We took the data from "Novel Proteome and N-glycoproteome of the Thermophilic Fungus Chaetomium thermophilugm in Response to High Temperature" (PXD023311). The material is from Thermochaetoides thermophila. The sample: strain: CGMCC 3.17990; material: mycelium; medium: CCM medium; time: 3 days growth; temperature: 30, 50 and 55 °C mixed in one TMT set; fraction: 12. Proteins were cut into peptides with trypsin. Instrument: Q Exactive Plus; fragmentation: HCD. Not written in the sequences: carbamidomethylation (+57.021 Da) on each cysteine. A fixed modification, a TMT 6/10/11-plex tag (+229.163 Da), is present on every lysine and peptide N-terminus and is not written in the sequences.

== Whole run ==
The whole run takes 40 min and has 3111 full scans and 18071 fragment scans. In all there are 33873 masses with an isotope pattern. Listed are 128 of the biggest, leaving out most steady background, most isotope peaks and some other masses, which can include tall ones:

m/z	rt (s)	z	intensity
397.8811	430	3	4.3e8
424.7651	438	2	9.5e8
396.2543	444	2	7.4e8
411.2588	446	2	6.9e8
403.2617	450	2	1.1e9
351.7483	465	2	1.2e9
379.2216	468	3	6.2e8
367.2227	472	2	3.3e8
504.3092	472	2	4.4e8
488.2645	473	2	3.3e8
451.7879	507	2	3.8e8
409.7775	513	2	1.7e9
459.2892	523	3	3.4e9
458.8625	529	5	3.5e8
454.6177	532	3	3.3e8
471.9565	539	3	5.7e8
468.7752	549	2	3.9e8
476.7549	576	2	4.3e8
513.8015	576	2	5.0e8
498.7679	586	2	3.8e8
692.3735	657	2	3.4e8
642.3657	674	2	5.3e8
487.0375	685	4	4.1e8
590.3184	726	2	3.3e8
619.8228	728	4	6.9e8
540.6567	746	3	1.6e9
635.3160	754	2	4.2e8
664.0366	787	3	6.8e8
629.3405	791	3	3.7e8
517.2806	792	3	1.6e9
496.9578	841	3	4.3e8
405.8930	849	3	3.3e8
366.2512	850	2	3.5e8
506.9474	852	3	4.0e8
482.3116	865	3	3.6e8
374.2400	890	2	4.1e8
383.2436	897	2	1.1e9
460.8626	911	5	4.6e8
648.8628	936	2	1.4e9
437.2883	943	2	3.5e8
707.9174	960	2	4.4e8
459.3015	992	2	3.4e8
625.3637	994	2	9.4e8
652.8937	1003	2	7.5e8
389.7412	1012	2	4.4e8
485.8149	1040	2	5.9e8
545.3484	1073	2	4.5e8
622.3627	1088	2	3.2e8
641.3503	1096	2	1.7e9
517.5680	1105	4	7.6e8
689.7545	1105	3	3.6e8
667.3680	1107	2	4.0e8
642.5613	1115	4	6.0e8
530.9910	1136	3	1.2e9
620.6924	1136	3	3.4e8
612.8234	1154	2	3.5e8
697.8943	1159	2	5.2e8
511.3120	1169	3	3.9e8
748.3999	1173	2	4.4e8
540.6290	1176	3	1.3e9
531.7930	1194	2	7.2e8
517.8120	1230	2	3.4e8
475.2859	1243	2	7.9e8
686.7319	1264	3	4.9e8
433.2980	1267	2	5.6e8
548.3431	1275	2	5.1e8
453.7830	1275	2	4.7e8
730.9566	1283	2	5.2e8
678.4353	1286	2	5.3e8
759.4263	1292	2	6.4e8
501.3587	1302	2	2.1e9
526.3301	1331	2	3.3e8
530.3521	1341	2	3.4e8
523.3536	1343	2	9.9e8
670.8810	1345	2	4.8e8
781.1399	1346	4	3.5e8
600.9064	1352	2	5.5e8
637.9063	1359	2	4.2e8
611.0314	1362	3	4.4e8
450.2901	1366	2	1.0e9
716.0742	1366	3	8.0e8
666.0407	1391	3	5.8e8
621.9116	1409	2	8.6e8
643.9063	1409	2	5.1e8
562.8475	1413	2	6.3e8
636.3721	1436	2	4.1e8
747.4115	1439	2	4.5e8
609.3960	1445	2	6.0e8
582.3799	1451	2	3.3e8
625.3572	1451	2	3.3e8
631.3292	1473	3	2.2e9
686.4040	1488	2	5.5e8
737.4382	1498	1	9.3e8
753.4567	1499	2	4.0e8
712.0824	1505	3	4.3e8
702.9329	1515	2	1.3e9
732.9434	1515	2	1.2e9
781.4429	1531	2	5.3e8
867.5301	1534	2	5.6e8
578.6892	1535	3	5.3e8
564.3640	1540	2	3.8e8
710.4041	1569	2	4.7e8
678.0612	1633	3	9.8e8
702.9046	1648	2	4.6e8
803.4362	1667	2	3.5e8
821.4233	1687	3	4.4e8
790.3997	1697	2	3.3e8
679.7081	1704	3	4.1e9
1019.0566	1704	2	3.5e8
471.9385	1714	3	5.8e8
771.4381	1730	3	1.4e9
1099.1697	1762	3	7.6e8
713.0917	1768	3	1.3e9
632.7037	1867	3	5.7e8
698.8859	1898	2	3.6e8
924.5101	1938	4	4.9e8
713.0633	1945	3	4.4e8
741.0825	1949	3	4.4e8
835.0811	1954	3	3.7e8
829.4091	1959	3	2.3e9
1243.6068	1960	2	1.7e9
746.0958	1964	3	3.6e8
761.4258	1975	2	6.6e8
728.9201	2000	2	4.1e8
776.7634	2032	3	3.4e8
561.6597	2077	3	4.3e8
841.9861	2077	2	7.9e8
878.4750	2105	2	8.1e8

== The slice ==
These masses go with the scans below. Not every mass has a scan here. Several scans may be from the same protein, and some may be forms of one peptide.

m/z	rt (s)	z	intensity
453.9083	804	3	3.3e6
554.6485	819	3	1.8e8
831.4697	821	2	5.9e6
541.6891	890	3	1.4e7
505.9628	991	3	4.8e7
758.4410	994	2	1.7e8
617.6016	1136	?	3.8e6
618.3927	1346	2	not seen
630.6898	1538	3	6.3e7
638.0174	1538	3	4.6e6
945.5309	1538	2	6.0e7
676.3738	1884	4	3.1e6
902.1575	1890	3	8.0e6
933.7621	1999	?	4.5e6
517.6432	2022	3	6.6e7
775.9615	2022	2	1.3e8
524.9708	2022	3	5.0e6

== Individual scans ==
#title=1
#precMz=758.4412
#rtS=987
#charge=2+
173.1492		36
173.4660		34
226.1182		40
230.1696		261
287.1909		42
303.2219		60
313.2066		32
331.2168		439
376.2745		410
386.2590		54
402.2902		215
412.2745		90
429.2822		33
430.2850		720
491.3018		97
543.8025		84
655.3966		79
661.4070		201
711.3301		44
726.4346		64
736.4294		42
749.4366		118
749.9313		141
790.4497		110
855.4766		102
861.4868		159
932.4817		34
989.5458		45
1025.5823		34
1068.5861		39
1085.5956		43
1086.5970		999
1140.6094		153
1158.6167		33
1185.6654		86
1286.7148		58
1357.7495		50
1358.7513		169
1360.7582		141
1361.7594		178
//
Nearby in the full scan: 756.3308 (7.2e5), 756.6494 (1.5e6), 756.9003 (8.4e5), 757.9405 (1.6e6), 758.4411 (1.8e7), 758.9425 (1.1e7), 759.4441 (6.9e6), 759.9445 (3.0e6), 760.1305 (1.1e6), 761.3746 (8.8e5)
Candidate: TVPQAEGLDK [firm]
Identified fragments: int. PQ (226.1182), whole tag (230.1696), a1 (303.2219), b1 (331.2168), y1 (376.2745), a2 (402.2902), b2-H2O (412.2745), b2 (430.2850), y2 (491.3018), y8++ (543.8025), b4 (655.3966), y4 (661.4070), b5 (726.4346), prec-H2O++ (749.4366), prec-NH3++ (749.9313), y5 (790.4497), b6 (855.4766), y6 (861.4868), y7 (989.5458), b8 (1025.5823), y8-H2O (1068.5861), y8 (1086.5970), b9 (1140.6094), y9 (1185.6654)

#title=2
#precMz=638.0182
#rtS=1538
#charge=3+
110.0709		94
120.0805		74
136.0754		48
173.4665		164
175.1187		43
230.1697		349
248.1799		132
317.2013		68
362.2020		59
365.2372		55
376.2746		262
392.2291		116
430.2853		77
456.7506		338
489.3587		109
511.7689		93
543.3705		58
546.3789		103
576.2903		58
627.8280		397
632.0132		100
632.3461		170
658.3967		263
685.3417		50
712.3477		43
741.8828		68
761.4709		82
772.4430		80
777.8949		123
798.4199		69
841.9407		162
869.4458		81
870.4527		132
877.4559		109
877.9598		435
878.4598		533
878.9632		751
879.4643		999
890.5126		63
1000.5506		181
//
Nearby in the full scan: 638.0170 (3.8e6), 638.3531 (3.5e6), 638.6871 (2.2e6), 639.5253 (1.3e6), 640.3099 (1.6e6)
Candidate: SLIDNIDESQGLK with a sodium ion in place of a proton (+21.982 Da) (unlocalised) [good]
Identified fragments: whole tag (230.1697), b1 (317.2013), y1 (376.2746), b2 (430.2853), y6++ (456.7506), y2 (489.3587), b3 (543.3705), y3 (546.3789), y9++ (627.8280), prec-H2O+++ (632.0132), prec-NH3+++ (632.3461), b4 (658.3967), y10++ (685.3417), y11++ (741.8828), y5 (761.4709), b5 (772.4430), y12++ (798.4199), b7 (1000.5506)

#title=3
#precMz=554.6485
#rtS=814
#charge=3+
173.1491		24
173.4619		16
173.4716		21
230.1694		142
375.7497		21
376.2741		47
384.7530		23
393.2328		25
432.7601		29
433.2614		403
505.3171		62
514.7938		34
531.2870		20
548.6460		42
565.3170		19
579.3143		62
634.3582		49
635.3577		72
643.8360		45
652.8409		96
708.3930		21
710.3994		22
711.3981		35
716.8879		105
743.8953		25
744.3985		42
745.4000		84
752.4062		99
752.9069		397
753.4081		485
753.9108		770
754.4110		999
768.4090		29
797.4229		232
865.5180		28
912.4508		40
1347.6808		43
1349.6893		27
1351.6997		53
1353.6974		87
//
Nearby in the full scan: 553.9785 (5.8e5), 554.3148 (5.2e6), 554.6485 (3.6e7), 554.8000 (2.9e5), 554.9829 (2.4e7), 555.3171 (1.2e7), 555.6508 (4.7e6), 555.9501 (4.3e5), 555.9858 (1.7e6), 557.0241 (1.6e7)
Candidate: YKDYEEK [firm]
Identified fragments: whole tag (230.1694), b2++ (375.7497), y1 (376.2741), b1 (393.2328), b3++ (433.2614), y2 (505.3171), b4++ (514.7938), prec-H2O+++ (548.6460), b5++ (579.3143), y3 (634.3582), y6++ (635.3577), b6++ (643.8360), y4 (797.4229), b3 (865.5180), y5 (912.4508)

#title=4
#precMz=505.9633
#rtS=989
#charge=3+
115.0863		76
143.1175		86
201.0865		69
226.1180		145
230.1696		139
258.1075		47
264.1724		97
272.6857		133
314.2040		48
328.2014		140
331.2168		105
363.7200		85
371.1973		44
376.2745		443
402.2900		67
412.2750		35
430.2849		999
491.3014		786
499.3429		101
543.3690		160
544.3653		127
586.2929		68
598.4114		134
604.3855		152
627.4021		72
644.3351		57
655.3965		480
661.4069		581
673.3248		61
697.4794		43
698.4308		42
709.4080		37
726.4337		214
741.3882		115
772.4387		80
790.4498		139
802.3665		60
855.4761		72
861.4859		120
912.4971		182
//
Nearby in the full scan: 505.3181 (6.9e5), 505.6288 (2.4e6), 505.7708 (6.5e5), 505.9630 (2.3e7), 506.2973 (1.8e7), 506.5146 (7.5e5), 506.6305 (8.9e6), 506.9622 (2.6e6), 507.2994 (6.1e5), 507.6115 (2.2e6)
Same neutral mass as scan 1, in a different charge state and at about the same time. Recurring here: that scan's b4, b5, b6, y1, y2, y4, y5 and y6.
Candidate: TVPQAEGLDK [firm]
Identified fragments: int. AE (201.0865), int. PQ (226.1180), whole tag (230.1696), int. AEG (258.1075), b1 (331.2168), y1 (376.2745), a2 (402.2900), b2-H2O (412.2750), b2 (430.2849), y2 (491.3014), a3 (499.3429), y3 (604.3855), a4 (627.4021), b4 (655.3965), y4 (661.4069), b5-NH3 (709.4080), b5 (726.4337), y5-H2O (772.4387), y5 (790.4498), b6 (855.4761), y6 (861.4859), b7 (912.4971)

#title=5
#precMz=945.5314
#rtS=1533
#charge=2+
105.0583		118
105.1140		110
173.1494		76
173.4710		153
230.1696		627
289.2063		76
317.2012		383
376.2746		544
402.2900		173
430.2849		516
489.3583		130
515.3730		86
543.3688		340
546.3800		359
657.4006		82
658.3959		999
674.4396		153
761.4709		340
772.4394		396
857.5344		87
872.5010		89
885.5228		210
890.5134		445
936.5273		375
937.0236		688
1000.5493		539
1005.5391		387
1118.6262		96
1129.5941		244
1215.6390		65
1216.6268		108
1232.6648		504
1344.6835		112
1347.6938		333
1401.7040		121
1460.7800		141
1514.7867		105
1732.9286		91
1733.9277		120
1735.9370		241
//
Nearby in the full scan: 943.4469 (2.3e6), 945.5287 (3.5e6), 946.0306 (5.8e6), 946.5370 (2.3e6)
Compared with scan 2, this peptide measures about 21.98 Da lighter. Recurring here: that scan's b3, b4, b5, b7, y1, y2, y3 and y5.
Candidate: SLIDNIDESQGLK [firm]
Identified fragments: whole tag (230.1696), a1 (289.2063), b1 (317.2012), y1 (376.2746), a2 (402.2900), b2 (430.2849), y2 (489.3583), a3 (515.3730), b3 (543.3688), y3 (546.3800), b4 (658.3959), y4 (674.4396), y5 (761.4709), b5 (772.4394), y6-H2O (872.5010), b6 (885.5228), y6 (890.5134), prec-H2O++ (936.5273), prec-NH3++ (937.0236), b7 (1000.5493), y7 (1005.5391), y8 (1118.6262), b8 (1129.5941), y9-NH3 (1215.6390), b9 (1216.6268), y9 (1232.6648), b10 (1344.6835), y10 (1347.6938), b11 (1401.7040), y11 (1460.7800), b12 (1514.7867)

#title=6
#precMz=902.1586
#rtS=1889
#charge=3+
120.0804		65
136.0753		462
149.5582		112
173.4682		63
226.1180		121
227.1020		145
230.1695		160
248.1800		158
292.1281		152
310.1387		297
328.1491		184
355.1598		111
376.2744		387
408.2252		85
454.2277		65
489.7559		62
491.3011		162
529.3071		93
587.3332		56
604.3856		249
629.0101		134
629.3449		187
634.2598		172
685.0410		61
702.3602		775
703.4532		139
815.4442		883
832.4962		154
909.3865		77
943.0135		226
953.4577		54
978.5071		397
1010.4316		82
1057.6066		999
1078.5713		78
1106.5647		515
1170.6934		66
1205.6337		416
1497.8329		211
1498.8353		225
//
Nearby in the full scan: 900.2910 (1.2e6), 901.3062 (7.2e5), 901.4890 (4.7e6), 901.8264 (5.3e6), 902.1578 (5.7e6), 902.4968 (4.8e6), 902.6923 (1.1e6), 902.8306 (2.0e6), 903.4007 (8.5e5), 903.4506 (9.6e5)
Candidate: AGGTADLYQVPETLPQEVLDK at M+2 [firm]
Identified fragments: immonium Y (136.0753), int. PQ (226.1180), int. PE (227.1020), whole tag (230.1695), int. YQ (292.1281), int. PET-H2O (310.1387), int. PET (328.1491), int. PQE (355.1598), y1 (376.2744), int. QVPE (454.2277), y2 (491.3011), y7++ (529.3071), b5 (587.3332), y3 (604.3856), b6 (702.3602), y4 (703.4532), b7 (815.4442), y5 (832.4962), b8 (978.5071), y7 (1057.6066), a9 (1078.5713), b9 (1106.5647), y8 (1170.6934), b10 (1205.6337), y11 (1497.8329), y11 isotope (1498.8353)

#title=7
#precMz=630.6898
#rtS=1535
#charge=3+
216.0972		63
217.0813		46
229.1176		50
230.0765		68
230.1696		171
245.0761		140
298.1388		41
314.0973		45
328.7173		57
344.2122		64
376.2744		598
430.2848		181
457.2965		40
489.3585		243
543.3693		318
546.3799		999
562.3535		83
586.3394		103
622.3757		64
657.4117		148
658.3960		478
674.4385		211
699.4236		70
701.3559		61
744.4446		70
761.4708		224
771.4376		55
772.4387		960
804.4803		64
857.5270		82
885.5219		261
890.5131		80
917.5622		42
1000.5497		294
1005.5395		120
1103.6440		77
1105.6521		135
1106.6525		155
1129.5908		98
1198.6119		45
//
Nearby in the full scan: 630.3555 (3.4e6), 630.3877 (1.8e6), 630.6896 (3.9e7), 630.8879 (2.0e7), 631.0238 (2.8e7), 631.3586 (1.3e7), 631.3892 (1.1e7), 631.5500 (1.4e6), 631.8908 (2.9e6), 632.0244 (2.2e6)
Same neutral mass as scan 5, at another charge and at about the same time. Shared peaks include scan 5's b8, y1, y2, y3, y4, y5, y6 and y7.
Candidate: SLIDNIDESQGLK [firm]
Identified fragments: int. SQ (216.0972), int. ES (217.0813), int. ID (229.1176), int. DN (230.0765), whole tag (230.1696), int. DE (245.0761), y1 (376.2744), b2 (430.2848), y2 (489.3585), b3 (543.3693), y3 (546.3799), y4-NH3 (657.4117), b4 (658.3960), y4 (674.4385), y5-NH3 (744.4446), y5 (761.4708), b5 (772.4387), a6 (857.5270), b6 (885.5219), y6 (890.5131), b7 (1000.5497), y7 (1005.5395), b8 (1129.5908), b9-H2O (1198.6119)

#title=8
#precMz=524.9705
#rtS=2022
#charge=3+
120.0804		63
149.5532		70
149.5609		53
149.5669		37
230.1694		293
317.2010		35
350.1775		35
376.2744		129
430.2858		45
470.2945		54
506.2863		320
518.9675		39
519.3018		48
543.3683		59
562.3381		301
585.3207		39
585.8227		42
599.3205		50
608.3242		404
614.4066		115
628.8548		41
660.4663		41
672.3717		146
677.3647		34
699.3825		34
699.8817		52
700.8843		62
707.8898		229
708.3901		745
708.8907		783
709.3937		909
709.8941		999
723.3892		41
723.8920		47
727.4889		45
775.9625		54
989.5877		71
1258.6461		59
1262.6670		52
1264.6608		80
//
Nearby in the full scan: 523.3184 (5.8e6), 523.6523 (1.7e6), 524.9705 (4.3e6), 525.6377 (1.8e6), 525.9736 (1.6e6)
Candidate: SLLAIFDGEK plus a sodium ion in place of a proton (+21.982 Da), site not determined [tentative]
Identified fragments: immonium F (120.0804), whole tag (230.1694), b1 (317.2010), y4++ (350.1775), y1 (376.2744), b2 (430.2858), prec-H2O+++ (518.9675), prec-H2O+++ isotope (519.3018), b3 (543.3683), y3 (562.3381), b4 (614.4066), y9++ (628.8548), b5 (727.4889)

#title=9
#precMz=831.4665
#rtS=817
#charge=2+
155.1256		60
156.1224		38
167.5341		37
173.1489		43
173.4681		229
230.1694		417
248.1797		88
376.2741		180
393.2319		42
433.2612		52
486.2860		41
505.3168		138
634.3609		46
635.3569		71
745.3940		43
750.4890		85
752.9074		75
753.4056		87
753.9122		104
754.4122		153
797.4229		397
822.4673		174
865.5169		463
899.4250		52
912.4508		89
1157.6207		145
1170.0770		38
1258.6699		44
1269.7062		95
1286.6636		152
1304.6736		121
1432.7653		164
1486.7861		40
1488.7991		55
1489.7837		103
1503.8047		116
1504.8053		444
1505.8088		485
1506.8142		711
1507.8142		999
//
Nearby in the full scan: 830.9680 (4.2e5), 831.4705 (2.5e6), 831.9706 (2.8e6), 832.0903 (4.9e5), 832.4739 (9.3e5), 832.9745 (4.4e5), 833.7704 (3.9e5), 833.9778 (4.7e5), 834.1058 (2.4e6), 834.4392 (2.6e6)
The same neutral mass as scan 3, in a different charge state and at about the same time. Shared peaks include that scan's b1, b3, y1, y2, y3, y4, y5 and y6++.
Candidate: YKDYEEK [firm]
Identified fragments: whole tag (230.1694), y1 (376.2741), b1 (393.2319), y2 (505.3168), y3 (634.3609), y6++ (635.3569), b2 (750.4890), y4 (797.4229), prec-H2O++ (822.4673), b3 (865.5169), y5 (912.4508), b5 (1157.6207), a6 (1258.6699), y6 (1269.7062), b6 (1286.6636)

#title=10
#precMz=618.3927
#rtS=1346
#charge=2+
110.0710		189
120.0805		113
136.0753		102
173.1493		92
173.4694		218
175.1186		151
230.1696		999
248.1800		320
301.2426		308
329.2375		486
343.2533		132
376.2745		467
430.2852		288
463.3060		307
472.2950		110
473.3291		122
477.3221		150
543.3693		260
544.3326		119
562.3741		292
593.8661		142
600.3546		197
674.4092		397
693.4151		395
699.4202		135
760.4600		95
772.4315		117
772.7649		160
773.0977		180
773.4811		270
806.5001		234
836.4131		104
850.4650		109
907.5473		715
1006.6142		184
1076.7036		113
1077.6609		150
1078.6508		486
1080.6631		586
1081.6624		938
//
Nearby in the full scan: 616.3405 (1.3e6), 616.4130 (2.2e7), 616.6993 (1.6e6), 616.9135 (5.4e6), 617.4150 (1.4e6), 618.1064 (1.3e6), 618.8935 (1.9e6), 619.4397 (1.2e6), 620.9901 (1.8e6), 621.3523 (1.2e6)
Candidate: VTLMVSK [firm]
Identified fragments: whole tag (230.1696), a1 (301.2426), b1 (329.2375), y1 (376.2745), b2 (430.2852), y2 (463.3060), b3 (543.3693), y3 (562.3741), b4 (674.4092), y4 (693.4151), b5 (773.4811), y5 (806.5001), y6 (907.5473)

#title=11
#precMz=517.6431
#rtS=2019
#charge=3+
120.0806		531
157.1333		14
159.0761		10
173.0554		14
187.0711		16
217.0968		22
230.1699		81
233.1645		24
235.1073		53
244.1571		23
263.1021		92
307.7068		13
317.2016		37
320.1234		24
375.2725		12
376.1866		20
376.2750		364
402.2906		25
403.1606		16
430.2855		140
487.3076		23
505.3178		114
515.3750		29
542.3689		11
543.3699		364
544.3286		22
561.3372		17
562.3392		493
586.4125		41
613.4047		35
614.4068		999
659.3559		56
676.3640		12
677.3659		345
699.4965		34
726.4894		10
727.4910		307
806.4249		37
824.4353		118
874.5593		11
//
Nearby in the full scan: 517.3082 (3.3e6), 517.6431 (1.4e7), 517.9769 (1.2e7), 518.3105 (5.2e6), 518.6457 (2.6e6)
Candidate: SLLAIFDGEK [firm]
Identified fragments: immonium F (120.0806), int. GE-CO (159.0761), int. DG (173.0554), int. GE (187.0711), whole tag (230.1699), int. FD-CO (235.1073), y2-H2O++ (244.1571), int. FD (263.1021), b1 (317.2016), int. FDG (320.1234), int. IFD (376.1866), y1 (376.2750), a2 (402.2906), b2 (430.2855), y2-H2O (487.3076), y2 (505.3178), a3 (515.3750), b3 (543.3699), y3-H2O (544.3286), y3 (562.3392), a4 (586.4125), b4 (614.4068), y4-H2O (659.3559), y4 (677.3659), a5 (699.4965), b5 (727.4910), y5-H2O (806.4249), y5 (824.4353), b6 (874.5593)

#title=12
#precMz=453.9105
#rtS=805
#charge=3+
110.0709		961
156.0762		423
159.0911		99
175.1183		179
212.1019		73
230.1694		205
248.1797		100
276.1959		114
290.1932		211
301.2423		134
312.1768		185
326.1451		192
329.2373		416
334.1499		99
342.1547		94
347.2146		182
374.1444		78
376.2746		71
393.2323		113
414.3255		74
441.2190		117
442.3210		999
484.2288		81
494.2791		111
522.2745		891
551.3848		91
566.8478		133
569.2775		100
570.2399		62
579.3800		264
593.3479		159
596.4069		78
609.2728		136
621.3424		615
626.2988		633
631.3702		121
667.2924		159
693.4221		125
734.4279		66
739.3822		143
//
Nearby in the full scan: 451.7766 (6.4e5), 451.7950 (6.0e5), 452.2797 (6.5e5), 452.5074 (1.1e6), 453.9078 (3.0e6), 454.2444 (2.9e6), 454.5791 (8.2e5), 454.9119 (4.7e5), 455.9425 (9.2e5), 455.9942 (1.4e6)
Candidate: YEVLGQEHR [firm]
Identified fragments: immonium H (110.0709), y1 (175.1183), whole tag (230.1694), y2 (312.1768), b1 (393.2323), y3 (441.2190), a2 (494.2791), b2 (522.2745), y4 (569.2775), a3 (593.3479), y5-NH3 (609.2728), b3 (621.3424), y5 (626.2988), b4 (734.4279), y6 (739.3822)

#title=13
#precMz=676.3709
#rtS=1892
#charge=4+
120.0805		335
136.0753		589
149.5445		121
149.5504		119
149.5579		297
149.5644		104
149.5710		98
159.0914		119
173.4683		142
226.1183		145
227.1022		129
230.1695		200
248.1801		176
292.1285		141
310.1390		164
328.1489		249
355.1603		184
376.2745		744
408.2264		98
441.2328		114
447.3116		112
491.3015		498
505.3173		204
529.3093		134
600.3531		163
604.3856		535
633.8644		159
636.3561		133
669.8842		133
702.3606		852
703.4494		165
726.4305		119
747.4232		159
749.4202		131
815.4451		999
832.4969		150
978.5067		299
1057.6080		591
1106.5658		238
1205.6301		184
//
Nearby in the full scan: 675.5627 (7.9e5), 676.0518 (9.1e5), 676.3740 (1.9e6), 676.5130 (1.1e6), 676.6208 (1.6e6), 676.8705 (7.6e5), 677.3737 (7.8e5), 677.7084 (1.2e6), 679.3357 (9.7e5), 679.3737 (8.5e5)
Candidate: AGGTADLYQVPETLPQEVLDK [firm]
Identified fragments: immonium Y (136.0753), int. PQ (226.1183), int. PE (227.1022), whole tag (230.1695), int. YQ (292.1285), int. PET-H2O (310.1390), int. PET (328.1489), int. PQE (355.1603), y1 (376.2745), int. PETL (441.2328), y2 (491.3015), y7++ (529.3093), y3 (604.3856), b6 (702.3606), y4 (703.4494), y11++ (749.4202), b7 (815.4451), y5 (832.4969), b8 (978.5067), y7 (1057.6080), b9 (1106.5658), b10 (1205.6301)

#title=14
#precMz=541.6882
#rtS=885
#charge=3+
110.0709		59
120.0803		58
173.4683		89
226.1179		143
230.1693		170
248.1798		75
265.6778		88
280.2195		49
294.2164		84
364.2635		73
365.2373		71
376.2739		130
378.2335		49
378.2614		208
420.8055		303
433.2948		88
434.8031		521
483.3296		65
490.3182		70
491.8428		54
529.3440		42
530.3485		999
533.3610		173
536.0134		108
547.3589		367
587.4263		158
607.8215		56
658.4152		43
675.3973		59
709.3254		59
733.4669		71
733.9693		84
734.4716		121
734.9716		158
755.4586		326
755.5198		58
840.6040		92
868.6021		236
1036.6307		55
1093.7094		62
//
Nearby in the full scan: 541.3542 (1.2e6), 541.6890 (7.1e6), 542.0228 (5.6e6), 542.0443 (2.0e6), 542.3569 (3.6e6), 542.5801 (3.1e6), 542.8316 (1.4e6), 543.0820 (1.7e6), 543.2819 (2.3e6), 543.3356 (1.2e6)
Candidate: KPALPQPGK [firm]
Identified fragments: int. PQ (226.1179), whole tag (230.1693), y3++ (265.6778), b1++ (294.2164), y1 (376.2739), y5++ (378.2335), b3++ (378.2614), y2 (433.2948), b4++ (434.8031), b5++ (483.3296), y3 (530.3485), prec-NH3+++ (536.0134), b6++ (547.3589), b1 (587.4263), y5 (755.4586), b3 (755.5198), a4 (840.6040), b4 (868.6021), y8 (1036.6307), b6 (1093.7094)

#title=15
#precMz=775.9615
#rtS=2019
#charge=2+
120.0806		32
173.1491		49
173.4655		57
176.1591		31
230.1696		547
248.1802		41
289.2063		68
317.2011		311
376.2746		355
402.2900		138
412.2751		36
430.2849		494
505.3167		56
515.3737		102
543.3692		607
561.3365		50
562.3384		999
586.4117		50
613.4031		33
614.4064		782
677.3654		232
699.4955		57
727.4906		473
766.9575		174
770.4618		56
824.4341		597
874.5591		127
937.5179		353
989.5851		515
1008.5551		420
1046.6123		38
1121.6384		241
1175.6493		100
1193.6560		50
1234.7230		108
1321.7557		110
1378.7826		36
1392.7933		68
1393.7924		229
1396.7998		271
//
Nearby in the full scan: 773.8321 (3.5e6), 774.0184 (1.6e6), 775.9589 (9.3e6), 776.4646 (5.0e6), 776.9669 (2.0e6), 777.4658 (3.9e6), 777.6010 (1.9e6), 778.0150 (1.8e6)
The same neutral mass as scan 11, in a different charge state and at about the same time. Recurring here: that scan's b4, b5, b6, y1, y2, y3, y4 and y5.
Candidate: SLLAIFDGEK [firm]
Identified fragments: immonium F (120.0806), whole tag (230.1696), a1 (289.2063), b1 (317.2011), y1 (376.2746), a2 (402.2900), b2-H2O (412.2751), b2 (430.2849), y2 (505.3167), a3 (515.3737), b3 (543.3692), y3 (562.3384), a4 (586.4117), b4 (614.4064), y4 (677.3654), a5 (699.4955), b5 (727.4906), prec-H2O++ (766.9575), y5 (824.4341), b6 (874.5591), y6 (937.5179), b7 (989.5851), y7 (1008.5551), b8 (1046.6123), y8 (1121.6384), b9 (1175.6493), y9 (1234.7230)

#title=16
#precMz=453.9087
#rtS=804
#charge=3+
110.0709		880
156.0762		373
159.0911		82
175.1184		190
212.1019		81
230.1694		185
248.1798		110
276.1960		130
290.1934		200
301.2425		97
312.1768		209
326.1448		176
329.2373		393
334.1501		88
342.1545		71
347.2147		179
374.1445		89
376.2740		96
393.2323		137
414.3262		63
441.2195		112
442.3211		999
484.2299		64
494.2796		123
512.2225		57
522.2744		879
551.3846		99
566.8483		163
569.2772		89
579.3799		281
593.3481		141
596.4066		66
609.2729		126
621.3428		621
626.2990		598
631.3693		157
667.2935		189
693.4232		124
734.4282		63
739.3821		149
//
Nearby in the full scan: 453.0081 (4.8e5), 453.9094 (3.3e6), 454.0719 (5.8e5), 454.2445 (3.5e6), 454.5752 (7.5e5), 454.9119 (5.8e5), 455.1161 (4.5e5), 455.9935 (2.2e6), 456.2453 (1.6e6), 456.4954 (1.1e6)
Same precursor as scan 12 and at about the same time. Recurring here: that scan's b3, b4, y1, y2, y3, y4, y5 and y6.
Candidate: YEVLGQEHR [good]
Identified fragments: immonium H (110.0709), y1 (175.1184), whole tag (230.1694), y2 (312.1768), b1 (393.2323), y3 (441.2195), a2 (494.2796), b2 (522.2744), y4 (569.2772), a3 (593.3481), y5-NH3 (609.2729), b3 (621.3428), y5 (626.2990), b4 (734.4282), y6 (739.3821)

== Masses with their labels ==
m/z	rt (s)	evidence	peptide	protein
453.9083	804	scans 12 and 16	YEVLGQEHR	Putative cytoplasm protein (G0SBY0)
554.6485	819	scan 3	YKDYEEK	Putative farnesyl pyrophosphate protein (G0S7R8)
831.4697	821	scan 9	YKDYEEK	Putative farnesyl pyrophosphate protein (G0S7R8)
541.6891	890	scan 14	KPALPQPGK	methionine--tRNA ligase (G0S6M0)
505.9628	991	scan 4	TVPQAEGLDK	ADK1
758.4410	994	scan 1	TVPQAEGLDK	ADK1
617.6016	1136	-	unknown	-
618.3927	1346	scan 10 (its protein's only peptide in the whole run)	VTLMVSK	Protein kinase domain-containing protein (G0S0Y9) (rests on one peptide)
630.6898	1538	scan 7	SLIDNIDESQGLK	Putative farnesyl pyrophosphate protein (G0S7R8)
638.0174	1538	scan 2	SLIDNIDESQGLK with a sodium ion in place of a proton (+21.982 Da) (unlocalised)	Putative farnesyl pyrophosphate protein (G0S7R8)
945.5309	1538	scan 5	SLIDNIDESQGLK	Putative farnesyl pyrophosphate protein (G0S7R8)
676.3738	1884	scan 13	AGGTADLYQVPETLPQEVLDK	Putative cytoplasm protein (G0SBY0)
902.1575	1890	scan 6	AGGTADLYQVPETLPQEVLDK at M+2	Putative cytoplasm protein (G0SBY0)
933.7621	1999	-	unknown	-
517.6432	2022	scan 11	SLLAIFDGEK	ADK1
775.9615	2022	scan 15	SLLAIFDGEK	ADK1
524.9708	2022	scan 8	SLLAIFDGEK, carrying a sodium ion in place of a proton (+21.982 Da) at an undetermined site (only a guess)	ADK1, if the peptide is right

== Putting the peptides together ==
- Scans 1, 4, 11 and 15: 2 peptides of Adenylate kinase (ADK1, G0RY15, Chaetomium thermophilum). These scans cover residues 133-142 and 251-260 of its 274 residues. Scan 8 may belong here too.
- Scans 2, 3, 5, 7 and 9: 2 peptides of Putative farnesyl pyrophosphate protein (CTHT_0028580, G0S7R8, Chaetomium thermophilum). These scans cover residues 306-312 and 319-331 of its 347 residues.
- Scans 6, 12, 13 and 16: 2 peptides of Putative cytoplasm protein (CTHT_0055190, G0SBY0, Chaetomium thermophilum). These scans cover residues 30-50 and 428-436 of its 517 residues.